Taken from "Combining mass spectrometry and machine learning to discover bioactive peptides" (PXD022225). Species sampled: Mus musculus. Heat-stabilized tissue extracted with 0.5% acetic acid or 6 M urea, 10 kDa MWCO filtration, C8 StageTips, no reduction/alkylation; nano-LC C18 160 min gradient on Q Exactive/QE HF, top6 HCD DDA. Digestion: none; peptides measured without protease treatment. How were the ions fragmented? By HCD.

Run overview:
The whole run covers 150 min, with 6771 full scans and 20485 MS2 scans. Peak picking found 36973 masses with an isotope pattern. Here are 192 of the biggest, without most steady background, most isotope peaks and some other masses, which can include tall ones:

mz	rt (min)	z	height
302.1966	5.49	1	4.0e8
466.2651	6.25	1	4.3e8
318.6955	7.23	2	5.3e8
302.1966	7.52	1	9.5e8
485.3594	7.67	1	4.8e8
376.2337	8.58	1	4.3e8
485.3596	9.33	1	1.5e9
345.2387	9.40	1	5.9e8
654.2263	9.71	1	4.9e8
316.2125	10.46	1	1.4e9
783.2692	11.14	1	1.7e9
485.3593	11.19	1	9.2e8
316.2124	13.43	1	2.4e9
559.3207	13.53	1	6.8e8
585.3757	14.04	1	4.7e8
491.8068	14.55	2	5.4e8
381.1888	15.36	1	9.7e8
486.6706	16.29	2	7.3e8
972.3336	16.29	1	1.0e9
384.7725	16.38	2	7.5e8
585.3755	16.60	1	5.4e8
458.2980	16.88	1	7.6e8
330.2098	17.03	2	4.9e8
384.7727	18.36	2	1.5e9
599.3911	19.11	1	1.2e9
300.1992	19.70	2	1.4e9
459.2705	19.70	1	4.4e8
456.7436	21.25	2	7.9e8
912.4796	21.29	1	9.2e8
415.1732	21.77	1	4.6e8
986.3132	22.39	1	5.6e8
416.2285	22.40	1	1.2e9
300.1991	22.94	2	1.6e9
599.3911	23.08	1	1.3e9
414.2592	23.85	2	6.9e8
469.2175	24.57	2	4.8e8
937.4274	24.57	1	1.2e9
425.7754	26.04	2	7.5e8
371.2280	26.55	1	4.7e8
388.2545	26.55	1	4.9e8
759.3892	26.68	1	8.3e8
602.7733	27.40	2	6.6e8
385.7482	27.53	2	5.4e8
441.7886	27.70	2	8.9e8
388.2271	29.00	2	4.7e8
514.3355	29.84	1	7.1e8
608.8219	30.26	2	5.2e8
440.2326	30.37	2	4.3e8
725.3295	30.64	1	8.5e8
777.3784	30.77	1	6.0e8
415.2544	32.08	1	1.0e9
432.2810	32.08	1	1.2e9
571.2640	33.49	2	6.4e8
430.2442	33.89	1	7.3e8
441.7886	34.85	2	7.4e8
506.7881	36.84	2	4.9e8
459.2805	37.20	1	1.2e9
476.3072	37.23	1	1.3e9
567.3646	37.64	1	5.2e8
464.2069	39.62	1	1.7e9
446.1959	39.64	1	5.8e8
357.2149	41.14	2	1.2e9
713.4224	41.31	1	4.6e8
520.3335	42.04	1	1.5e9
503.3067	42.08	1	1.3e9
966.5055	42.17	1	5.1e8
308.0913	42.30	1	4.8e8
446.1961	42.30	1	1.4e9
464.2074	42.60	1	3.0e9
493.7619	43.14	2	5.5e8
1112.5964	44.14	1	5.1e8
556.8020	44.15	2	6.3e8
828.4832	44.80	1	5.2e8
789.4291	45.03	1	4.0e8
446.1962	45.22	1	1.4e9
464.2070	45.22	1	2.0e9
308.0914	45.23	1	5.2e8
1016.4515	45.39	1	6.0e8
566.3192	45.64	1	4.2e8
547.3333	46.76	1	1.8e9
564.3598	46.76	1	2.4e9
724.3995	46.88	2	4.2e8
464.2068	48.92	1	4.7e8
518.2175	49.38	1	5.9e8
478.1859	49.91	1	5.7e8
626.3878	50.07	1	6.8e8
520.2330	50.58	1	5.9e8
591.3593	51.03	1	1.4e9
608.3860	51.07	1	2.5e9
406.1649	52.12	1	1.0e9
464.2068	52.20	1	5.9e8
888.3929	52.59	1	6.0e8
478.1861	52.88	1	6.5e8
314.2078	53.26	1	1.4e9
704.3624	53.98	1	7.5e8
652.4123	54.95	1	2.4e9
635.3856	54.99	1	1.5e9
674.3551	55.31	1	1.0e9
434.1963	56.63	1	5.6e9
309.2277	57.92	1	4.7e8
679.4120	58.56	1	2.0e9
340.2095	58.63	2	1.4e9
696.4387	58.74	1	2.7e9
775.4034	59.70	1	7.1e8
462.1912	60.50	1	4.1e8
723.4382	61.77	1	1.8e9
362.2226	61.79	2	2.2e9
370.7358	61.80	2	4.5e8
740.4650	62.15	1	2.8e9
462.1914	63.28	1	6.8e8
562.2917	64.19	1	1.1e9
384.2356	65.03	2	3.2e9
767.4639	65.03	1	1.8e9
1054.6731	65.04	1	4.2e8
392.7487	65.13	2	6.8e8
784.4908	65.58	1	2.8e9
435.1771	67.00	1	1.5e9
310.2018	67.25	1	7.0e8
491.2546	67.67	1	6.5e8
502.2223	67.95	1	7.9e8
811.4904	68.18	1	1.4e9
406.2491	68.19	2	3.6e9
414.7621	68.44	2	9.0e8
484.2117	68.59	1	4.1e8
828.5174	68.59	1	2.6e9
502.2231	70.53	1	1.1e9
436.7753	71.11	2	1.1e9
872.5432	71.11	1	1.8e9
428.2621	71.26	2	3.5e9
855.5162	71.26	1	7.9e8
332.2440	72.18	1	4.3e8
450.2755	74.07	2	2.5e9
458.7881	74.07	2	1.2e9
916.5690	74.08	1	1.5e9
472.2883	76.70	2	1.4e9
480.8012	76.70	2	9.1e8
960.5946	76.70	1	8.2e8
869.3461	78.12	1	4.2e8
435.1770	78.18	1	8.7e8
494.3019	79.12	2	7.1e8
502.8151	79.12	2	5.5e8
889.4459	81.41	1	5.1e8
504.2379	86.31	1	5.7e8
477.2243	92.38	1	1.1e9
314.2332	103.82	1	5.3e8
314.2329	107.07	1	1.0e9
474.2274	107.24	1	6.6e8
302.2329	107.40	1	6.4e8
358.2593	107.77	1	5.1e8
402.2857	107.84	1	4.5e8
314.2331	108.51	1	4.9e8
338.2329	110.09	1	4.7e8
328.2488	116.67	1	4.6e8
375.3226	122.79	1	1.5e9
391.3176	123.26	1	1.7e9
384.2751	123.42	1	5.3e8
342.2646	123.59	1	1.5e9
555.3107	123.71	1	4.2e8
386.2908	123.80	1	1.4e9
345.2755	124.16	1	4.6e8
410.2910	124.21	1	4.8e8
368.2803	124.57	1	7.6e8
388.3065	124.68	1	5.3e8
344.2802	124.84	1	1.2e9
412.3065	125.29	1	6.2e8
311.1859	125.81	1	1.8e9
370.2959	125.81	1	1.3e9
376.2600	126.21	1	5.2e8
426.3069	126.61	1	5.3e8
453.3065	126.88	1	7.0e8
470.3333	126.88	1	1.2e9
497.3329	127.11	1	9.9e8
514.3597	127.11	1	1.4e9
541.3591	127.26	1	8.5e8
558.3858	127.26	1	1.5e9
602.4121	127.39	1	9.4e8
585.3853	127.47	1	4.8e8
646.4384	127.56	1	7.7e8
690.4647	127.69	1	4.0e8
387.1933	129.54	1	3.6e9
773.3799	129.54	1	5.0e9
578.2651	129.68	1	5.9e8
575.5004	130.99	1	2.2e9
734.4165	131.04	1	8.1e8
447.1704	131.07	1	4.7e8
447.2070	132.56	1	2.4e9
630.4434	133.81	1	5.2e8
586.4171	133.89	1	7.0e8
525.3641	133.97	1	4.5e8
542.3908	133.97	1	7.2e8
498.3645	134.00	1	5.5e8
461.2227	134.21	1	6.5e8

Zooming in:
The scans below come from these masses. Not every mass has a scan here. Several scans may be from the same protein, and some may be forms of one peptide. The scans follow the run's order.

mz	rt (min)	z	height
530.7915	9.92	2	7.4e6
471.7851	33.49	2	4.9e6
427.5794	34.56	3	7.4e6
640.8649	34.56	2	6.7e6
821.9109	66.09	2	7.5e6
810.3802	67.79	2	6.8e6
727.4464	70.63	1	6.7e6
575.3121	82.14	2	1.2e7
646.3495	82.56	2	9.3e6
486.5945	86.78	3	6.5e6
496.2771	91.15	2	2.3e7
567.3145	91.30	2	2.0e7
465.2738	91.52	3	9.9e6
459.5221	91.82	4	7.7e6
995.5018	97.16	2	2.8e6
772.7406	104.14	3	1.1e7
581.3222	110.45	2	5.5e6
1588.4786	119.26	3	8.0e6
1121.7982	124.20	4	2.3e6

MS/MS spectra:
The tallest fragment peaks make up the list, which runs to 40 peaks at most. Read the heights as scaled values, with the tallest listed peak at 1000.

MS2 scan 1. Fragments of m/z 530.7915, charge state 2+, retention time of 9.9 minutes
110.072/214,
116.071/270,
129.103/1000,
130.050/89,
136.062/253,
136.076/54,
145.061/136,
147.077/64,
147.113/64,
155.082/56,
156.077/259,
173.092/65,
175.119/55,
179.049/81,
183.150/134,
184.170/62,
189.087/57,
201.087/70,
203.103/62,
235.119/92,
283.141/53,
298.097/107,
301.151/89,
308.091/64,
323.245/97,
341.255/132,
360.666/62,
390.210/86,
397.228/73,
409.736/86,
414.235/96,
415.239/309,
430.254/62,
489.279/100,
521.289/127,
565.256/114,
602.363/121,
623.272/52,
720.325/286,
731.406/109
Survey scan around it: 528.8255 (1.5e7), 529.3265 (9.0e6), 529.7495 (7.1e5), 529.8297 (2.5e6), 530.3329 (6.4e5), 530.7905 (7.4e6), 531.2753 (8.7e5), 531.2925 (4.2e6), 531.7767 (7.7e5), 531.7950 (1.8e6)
Putative peptide: KLVPHQMAH [90%]
Annotation: 110.072 is imm(H) | 156.077 is y1 | 323.245 is b3-H2O | 341.255 is b3 | 360.666 is y6(2+) | 565.256 is internal PHQMA | 623.272 is y5 | 720.325 is y6

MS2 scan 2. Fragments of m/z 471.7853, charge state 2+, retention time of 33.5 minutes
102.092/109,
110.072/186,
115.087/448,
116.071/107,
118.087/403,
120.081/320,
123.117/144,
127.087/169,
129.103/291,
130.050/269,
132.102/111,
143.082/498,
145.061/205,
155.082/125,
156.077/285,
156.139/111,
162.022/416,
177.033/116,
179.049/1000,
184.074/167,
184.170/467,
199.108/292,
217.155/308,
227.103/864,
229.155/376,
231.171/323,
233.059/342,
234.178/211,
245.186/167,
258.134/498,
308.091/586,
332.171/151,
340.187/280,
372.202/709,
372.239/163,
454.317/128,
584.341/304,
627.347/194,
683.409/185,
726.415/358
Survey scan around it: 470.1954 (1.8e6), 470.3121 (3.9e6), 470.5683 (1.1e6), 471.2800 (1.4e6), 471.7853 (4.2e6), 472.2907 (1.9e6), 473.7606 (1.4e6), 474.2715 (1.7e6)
Putative peptide: AAAGDKLVVV [90%]
Annotation: 115.087 is a2 | 118.087 is y1 | 143.082 is b2 | 217.155 is y2 | 627.347 is b7 | 726.415 is b8

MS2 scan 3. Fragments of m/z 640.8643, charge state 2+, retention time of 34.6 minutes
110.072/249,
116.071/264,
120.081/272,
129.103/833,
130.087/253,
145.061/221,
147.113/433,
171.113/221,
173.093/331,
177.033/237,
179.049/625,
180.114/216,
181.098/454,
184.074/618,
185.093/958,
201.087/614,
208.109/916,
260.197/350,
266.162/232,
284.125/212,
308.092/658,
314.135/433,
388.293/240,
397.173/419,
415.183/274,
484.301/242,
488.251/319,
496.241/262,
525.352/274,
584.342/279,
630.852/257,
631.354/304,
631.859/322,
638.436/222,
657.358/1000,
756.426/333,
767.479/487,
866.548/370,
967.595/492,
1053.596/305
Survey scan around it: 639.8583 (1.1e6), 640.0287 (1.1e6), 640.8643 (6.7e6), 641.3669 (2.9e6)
Putative peptide: [+42.0106]-AAETVELHKLK [99%]
Annotation: 110.072 is imm(H) | 129.103 is y1-H2O | 130.087 is y1-NH3 | 147.113 is y1 | 173.093 is internal AE-CO | 185.093 is b2 | 201.087 is internal AE | 260.197 is y2 | 266.162 is internal HK | 314.135 is b3 | 388.293 is y3 | 397.173 is b4-H2O | 415.183 is b4 | 484.301 is y8(2+) | 496.241 is b5-H2O | 525.352 is y4 | 584.342 is y10(2+) | 631.859 is p-H2O(2+) | 638.436 is y5 | 767.479 is y6 | 866.548 is y7 | 967.595 is y8

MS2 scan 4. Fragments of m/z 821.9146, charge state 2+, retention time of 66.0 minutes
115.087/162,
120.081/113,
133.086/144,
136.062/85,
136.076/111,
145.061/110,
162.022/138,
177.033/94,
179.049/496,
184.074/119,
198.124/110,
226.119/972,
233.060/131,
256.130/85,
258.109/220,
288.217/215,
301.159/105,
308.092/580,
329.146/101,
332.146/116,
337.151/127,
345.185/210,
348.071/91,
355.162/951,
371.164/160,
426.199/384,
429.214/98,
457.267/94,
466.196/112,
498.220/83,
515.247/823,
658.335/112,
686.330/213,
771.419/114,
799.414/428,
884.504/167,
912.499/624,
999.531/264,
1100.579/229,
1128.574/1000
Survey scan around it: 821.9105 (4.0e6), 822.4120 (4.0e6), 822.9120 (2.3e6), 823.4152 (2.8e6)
Putative peptide: [+42.0106]-MERQVLLSEPQEAA [90%]
Annotation: 329.146 is internal QEA | 337.151 is internal EPQ-H2O | 355.162 is internal EPQ | 426.199 is internal PQEA | 498.220 is y5-NH3 | 515.247 is y5 | 658.335 is a5 | 686.330 is b5 | 771.419 is a6 | 799.414 is b6 | 884.504 is a7 | 912.499 is b7 | 999.531 is b8 | 1100.579 is a9 | 1128.574 is b9

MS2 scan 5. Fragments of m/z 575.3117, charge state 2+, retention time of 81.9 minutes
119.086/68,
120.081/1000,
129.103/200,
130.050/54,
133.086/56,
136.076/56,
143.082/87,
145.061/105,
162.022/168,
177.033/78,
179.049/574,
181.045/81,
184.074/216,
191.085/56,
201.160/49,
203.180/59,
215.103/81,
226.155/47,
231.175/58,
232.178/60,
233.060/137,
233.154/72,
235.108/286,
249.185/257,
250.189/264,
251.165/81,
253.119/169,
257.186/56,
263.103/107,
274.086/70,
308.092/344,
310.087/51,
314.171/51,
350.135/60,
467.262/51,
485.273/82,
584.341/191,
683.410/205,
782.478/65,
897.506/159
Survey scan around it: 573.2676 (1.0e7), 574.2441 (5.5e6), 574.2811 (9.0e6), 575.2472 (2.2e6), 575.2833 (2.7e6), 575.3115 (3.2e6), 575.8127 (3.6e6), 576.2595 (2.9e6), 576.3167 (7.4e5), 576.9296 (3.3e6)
Putative peptide: AGDKLVVVDFS [99%]
Annotation: 120.081 is imm(F) | 235.108 is y2-H2O | 253.119 is y2 | 314.171 is internal VVD | 350.135 is y3-H2O | 467.262 is b5-H2O | 485.273 is b5 | 584.341 is b6 | 683.410 is b7 | 782.478 is b8 | 897.506 is b9

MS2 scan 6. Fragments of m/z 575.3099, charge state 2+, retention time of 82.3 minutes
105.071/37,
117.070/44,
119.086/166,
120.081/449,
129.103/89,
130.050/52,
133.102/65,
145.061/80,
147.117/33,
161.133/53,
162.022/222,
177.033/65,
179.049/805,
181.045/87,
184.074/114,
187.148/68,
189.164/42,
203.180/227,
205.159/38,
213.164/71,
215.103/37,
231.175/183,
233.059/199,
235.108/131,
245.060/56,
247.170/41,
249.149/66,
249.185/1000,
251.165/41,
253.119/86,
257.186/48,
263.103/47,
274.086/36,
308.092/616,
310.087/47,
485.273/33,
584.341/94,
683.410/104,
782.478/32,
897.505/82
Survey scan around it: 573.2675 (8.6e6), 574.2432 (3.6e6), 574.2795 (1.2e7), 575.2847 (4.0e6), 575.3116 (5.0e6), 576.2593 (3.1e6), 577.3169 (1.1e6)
Same precursor as scan 5 and at about the same time. Shared peaks include scan 5's b5, b6, b7, b8, b9 and y2.
Putative peptide: AGDKLVVVDFS [99%]
Annotation: 120.081 is imm(F) | 235.108 is y2-H2O | 253.119 is y2 | 485.273 is b5 | 584.341 is b6 | 683.410 is b7 | 782.478 is b8 | 897.505 is b9

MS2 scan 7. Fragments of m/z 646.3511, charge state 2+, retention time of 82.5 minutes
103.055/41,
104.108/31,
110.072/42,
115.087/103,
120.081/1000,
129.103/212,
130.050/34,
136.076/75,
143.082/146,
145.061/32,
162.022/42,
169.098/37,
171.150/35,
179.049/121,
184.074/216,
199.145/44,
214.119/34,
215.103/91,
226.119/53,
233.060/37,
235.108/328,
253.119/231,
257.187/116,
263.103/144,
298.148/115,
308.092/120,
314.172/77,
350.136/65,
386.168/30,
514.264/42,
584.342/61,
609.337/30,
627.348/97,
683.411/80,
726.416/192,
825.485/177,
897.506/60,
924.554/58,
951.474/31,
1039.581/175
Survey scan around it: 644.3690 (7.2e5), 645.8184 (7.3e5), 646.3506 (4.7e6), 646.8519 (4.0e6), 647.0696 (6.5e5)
Compared with scan 5, the neutral mass is about 142.08 Da heavier. The peaks in common include scan 5's y2. Shifted by that mass: that scan's b5 to 627.348 (b7 here), b6 to 726.416 (b8 here), b7 to 825.485 (b9 here), b8 to 924.554 (b10 here), b9 to 1039.581 (b11 here).
Putative peptide: AAAGDKLVVVDFS [99%]
Annotation: 115.087 is a2 | 120.081 is imm(F) | 143.082 is b2 | 171.150 is internal VV-CO | 199.145 is internal VV | 214.119 is b3 | 215.103 is internal VD | 235.108 is y2-H2O | 253.119 is y2 | 263.103 is internal DF | 314.172 is internal VVD | 350.136 is y3-H2O | 386.168 is b5 | 514.264 is b6 | 609.337 is b7-H2O | 627.348 is b7 | 726.416 is b8 | 825.485 is b9 | 924.554 is b10 | 1039.581 is b11

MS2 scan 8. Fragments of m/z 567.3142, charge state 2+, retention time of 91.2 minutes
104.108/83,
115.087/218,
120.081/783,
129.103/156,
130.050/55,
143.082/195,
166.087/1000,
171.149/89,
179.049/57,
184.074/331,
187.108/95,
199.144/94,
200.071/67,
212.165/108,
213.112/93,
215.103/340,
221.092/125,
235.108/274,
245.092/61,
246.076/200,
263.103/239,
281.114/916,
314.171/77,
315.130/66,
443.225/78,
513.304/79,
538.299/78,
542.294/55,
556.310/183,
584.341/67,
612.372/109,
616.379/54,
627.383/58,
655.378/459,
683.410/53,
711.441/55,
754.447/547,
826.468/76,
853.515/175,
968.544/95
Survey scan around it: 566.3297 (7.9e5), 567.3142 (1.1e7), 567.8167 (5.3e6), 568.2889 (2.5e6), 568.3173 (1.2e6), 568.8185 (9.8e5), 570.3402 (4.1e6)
Putative peptide: AAGDKLVVVDF [99%]
Annotation: 115.087 is a2 | 120.081 is imm(F) | 143.082 is b2 | 166.087 is y1 | 171.149 is internal VV-CO | 187.108 is internal VD-CO | 199.144 is internal VV | 213.112 is b5-H2O(2+) | 215.103 is internal VD | 263.103 is y2-H2O | 281.114 is y2 | 314.171 is internal VVD | 315.130 is b4 | 443.225 is b5 | 538.299 is b6-H2O | 556.310 is b6 | 627.383 is a7 | 655.378 is b7 | 754.447 is b8 | 853.515 is b9 | 968.544 is b10

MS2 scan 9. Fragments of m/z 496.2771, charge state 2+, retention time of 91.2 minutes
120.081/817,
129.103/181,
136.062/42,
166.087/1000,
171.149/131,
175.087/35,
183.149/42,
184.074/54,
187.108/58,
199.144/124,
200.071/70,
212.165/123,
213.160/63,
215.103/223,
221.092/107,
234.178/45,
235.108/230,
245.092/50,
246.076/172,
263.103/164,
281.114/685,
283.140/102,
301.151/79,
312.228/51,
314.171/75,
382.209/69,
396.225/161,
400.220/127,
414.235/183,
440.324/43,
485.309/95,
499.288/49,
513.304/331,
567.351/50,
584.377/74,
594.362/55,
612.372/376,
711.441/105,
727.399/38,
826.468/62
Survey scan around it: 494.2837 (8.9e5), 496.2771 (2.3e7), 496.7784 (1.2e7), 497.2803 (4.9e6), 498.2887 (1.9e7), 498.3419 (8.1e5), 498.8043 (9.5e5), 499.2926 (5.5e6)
Against scan 8, the neutral mass is about 142.07 Da lighter. Shared peaks include that scan's y1 and y2. Moved by the same mass: that scan's b5 to 301.151 (b3 here), b6 to 414.235 (b4 here), b7 to 513.304 (b5 here), b8 to 612.372 (b6 here), b9 to 711.441 (b7 here).
Putative peptide: GDKLVVVDF [99%]
Annotation: 120.081 is imm(F) | 166.087 is y1 | 171.149 is internal VV-CO | 187.108 is internal VD-CO | 199.144 is internal VV | 213.160 is internal LV | 215.103 is internal VD | 263.103 is y2-H2O | 281.114 is y2 | 283.140 is b3-H2O | 301.151 is b3 | 312.228 is internal LVV | 314.171 is internal VVD | 396.225 is b4-H2O | 414.235 is b4 | 440.324 is internal KLVV | 485.309 is a5 | 513.304 is b5 | 584.377 is a6 | 594.362 is b6-H2O | 612.372 is b6 | 711.441 is b7 | 826.468 is b8

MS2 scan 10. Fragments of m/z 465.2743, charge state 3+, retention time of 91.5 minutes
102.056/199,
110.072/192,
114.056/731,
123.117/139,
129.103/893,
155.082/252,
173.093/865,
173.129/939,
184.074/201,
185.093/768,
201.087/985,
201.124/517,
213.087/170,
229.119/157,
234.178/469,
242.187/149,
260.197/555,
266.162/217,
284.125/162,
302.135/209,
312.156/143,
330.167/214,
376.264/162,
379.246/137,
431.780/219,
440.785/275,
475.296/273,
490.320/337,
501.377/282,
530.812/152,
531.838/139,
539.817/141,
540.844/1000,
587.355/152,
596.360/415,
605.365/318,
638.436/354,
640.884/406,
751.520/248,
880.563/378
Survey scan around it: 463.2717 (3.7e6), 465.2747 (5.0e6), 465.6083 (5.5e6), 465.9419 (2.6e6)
Compared with scan 3, the neutral mass is about 113.09 Da heavier. The peaks in common include that scan's b2. Moved by the same mass: that scan's y1 to 260.197 (y2 here), y3 to 501.377 (y4 here), y4 to 638.436 (y5 here), y5 to 751.520 (y6 here), y6 to 880.563 (y7 here).
Putative peptide: [+42.0106]-AAETVELHKLKL [99%]
Annotation: 102.056 is imm(E) | 110.072 is imm(H) | 114.056 is b1 | 173.093 is internal AE-CO | 173.129 is internal TV-CO | 185.093 is b2 | 201.087 is internal AE | 201.124 is internal TV | 229.119 is internal VE | 242.187 is y2-H2O | 260.197 is y2 | 266.162 is internal HK | 284.125 is internal AET-H2O | 302.135 is internal AET | 312.156 is internal ETV-H2O | 330.167 is internal ETV | 376.264 is y6(2+) | 379.246 is internal LHK | 431.780 is y7-H2O(2+) | 440.785 is y7(2+) | 490.320 is y8(2+) | 501.377 is y4 | 531.838 is y9-H2O(2+) | 540.844 is y9(2+) | 596.360 is y10-H2O(2+) | 605.365 is y10(2+) | 638.436 is y5 | 640.884 is y11(2+) | 751.520 is y6 | 880.563 is y7

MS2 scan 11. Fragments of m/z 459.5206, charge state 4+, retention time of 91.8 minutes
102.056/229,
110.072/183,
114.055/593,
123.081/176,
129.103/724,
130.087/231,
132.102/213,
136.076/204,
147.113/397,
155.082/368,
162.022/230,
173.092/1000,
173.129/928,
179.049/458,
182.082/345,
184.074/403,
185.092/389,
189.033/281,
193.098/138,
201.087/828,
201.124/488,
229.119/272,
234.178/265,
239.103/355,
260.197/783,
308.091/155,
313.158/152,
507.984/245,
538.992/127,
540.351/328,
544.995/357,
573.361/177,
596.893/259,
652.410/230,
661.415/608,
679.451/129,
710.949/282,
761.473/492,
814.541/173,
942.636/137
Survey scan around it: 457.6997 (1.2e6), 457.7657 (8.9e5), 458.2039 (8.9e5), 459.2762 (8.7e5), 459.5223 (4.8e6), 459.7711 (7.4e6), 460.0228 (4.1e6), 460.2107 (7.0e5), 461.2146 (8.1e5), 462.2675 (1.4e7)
Against scan 10, this peptide measures about 441.25 Da heavier. Shared peaks include scan 10's b1 and b2. Moved by the same mass, divided by the ion's charge: scan 10's y4 to 942.636 (y8 here), y6(2+) to 596.893 (y10(2+) here), y7(2+) to 661.415 (y11(2+) here), y8(2+) to 710.949 (y12(2+) here), y9(2+) to 761.473 (y13(2+) here).
Putative peptide: [+42.0106]-AAETVELHKLKLAELK [99%]
Annotation: 102.056 is imm(E) | 110.072 is imm(H) | 114.055 is b1 | 129.103 is y1-H2O | 130.087 is y1-NH3 | 147.113 is y1 | 185.092 is b2 | 260.197 is y2 | 507.984 is y13(3+) | 540.351 is y9(2+) | 573.361 is y5 | 596.893 is y10(2+) | 652.410 is y11-H2O(2+) | 661.415 is y11(2+) | 710.949 is y12(2+) | 761.473 is y13(2+) | 814.541 is y7 | 942.636 is y8

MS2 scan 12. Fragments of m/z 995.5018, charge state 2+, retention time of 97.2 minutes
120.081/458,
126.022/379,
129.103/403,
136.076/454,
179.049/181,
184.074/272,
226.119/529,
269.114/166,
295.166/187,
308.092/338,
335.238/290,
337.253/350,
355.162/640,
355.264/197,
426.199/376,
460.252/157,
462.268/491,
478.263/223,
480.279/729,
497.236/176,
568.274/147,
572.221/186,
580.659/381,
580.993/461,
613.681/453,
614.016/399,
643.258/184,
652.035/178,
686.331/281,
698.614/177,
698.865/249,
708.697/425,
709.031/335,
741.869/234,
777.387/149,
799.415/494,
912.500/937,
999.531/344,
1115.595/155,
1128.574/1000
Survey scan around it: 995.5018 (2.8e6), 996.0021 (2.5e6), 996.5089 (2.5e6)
Against scan 4, the neutral mass is about 347.17 Da heavier. The peaks in common include scan 4's b5, b6, b7, b8 and b9.
Putative peptide: [+42.0106]-MERQVLLSEPQEAAALY [99%]
Annotation: 136.076 is imm(Y) | 295.166 is y2 | 355.162 is internal EPQ | 426.199 is internal PQEA | 497.236 is internal PQEAA | 568.274 is internal PQEAAA | 686.331 is b5 | 741.869 is b12(2+) | 777.387 is b13(2+) | 799.415 is b6 | 912.500 is b7 | 999.531 is b8 | 1128.574 is b9

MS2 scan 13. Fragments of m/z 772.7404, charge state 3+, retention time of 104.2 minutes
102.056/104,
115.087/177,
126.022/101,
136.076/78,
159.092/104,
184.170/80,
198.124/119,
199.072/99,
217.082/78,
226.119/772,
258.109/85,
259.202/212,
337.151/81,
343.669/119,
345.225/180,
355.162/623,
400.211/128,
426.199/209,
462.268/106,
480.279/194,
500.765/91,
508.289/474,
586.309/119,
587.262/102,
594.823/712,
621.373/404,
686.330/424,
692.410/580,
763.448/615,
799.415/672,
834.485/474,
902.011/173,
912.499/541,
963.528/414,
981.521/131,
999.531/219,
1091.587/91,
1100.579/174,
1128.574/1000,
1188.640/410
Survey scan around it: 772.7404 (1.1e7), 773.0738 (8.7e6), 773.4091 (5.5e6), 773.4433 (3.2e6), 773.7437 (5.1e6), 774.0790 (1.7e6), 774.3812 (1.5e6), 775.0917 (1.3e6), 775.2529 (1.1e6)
Relative to scan 12, the neutral mass is about 326.21 Da heavier. The peaks in common include that scan's b5, b6, b7, b8 and b9. Shifted by that mass: scan 12's y2 to 621.373 (y5 here).
Putative peptide: [+42.0106]-MERQVLLSEPQEAAALYRGL [99%]
Annotation: 102.056 is imm(E) | 136.076 is imm(Y) | 198.124 is internal PQ-CO | 199.072 is internal SE-H2O | 217.082 is internal SE | 226.119 is internal PQ | 258.109 is internal QE | 337.151 is internal EPQ-H2O | 343.669 is b5(2+) | 345.225 is y3 | 355.162 is internal EPQ | 400.211 is b6(2+) | 426.199 is internal PQEA | 508.289 is y4 | 586.309 is y11-NH3(2+) | 587.262 is b4 | 594.823 is y11(2+) | 621.373 is y5 | 686.330 is b5 | 692.410 is y6 | 763.448 is y7 | 799.415 is b6 | 834.485 is y8 | 912.499 is b7 | 963.528 is y9 | 981.521 is b8-H2O | 999.531 is b8 | 1091.587 is y10 | 1100.579 is a9 | 1128.574 is b9 | 1188.640 is y11

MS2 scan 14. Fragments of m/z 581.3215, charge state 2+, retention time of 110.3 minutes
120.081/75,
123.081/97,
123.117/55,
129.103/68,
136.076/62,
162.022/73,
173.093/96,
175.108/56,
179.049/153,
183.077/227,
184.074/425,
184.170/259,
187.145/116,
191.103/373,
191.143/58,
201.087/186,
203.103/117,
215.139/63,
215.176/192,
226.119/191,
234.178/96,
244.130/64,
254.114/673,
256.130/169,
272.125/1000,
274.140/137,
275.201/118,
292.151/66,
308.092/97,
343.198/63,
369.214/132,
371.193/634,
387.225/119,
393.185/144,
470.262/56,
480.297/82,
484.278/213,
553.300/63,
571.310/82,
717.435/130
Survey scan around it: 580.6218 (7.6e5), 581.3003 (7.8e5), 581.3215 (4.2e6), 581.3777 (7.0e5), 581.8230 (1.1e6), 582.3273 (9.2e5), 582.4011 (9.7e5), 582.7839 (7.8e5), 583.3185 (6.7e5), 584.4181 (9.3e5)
Putative peptide: [+42.0106]-ASAVLSSVLTTA [98%]
Annotation: 173.093 is a2 | 175.108 is internal TT-CO | 183.077 is b2-H2O | 187.145 is internal LT-CO | 191.103 is y2 | 201.087 is b2 | 203.103 is internal TT | 215.139 is internal LT | 244.130 is a3 | 254.114 is b3-H2O | 272.125 is b3 | 274.140 is y3-H2O | 292.151 is y3 | 343.198 is a4 | 371.193 is b4 | 387.225 is y4-H2O | 484.278 is b5 | 553.300 is b6-H2O | 571.310 is b6

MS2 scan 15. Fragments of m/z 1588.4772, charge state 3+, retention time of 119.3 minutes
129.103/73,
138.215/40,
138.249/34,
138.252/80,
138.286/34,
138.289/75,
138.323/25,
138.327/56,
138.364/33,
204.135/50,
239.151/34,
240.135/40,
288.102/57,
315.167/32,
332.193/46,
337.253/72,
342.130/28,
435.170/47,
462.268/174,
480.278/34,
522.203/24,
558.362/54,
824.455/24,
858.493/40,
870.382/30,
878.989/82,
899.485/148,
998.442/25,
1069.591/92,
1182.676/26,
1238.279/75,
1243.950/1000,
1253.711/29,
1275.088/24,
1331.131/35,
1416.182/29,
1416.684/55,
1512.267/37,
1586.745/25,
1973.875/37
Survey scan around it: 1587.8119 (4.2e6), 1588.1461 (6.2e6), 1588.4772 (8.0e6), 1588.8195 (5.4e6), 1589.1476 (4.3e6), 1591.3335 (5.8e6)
Putative peptide: no peptide assigned

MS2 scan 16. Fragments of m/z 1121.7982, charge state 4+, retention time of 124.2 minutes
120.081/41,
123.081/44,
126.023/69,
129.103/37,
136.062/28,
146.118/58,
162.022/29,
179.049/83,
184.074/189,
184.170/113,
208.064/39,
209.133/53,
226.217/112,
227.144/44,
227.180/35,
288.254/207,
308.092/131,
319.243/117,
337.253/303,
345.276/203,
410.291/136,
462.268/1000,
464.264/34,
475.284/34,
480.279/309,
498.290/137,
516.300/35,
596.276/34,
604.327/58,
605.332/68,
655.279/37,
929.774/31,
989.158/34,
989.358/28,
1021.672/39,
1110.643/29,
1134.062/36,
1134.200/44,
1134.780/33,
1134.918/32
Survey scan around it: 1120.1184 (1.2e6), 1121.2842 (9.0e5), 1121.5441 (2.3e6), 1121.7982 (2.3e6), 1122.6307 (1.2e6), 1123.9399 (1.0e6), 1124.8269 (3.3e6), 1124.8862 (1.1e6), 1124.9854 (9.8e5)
Putative peptide: no confident match

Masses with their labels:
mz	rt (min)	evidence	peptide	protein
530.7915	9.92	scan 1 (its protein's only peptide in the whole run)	KLVPHQMAH	Cox5b (rests on one peptide)
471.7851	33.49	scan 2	AAAGDKLVVV	Txn
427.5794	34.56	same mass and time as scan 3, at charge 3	[+42.0106]-AAETVELHKLK	Sarnp
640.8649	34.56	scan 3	[+42.0106]-AAETVELHKLK	Sarnp
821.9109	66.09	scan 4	[+42.0106]-MERQVLLSEPQEAA	Apeh
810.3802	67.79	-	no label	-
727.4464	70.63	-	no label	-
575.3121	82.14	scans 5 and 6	AGDKLVVVDFS	Txn
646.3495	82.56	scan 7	AAAGDKLVVVDFS	Txn
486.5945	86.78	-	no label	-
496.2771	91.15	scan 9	GDKLVVVDF	Txn
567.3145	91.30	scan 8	AAGDKLVVVDF	Txn
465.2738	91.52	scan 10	[+42.0106]-AAETVELHKLKL	Sarnp
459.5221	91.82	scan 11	[+42.0106]-AAETVELHKLKLAELK	Sarnp
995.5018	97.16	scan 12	[+42.0106]-MERQVLLSEPQEAAALY	Apeh
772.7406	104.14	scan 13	[+42.0106]-MERQVLLSEPQEAAALYRGL	Apeh
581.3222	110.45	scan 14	[+42.0106]-ASAVLSSVLTTA	Gkap1
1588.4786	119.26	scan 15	no label	-
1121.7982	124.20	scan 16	no label	-

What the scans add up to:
- Scans 2, 5, 6, 7, 8 and 9: 5 peptides of Thioredoxin (Txn, P10639). These scans cover residues 16-28 of its 105 residues.
- Scans 3, 10 and 11: 3 peptides of SAP domain-containing ribonucleoprotein (Sarnp, Q9D1J3). These scans cover residues 2-17 of its 210 residues.
- Scans 4, 12 and 13: 3 peptides of Acylamino-acid-releasing enzyme (Apeh, Q8R146). These scans cover residues 1-20 of its 732 residues.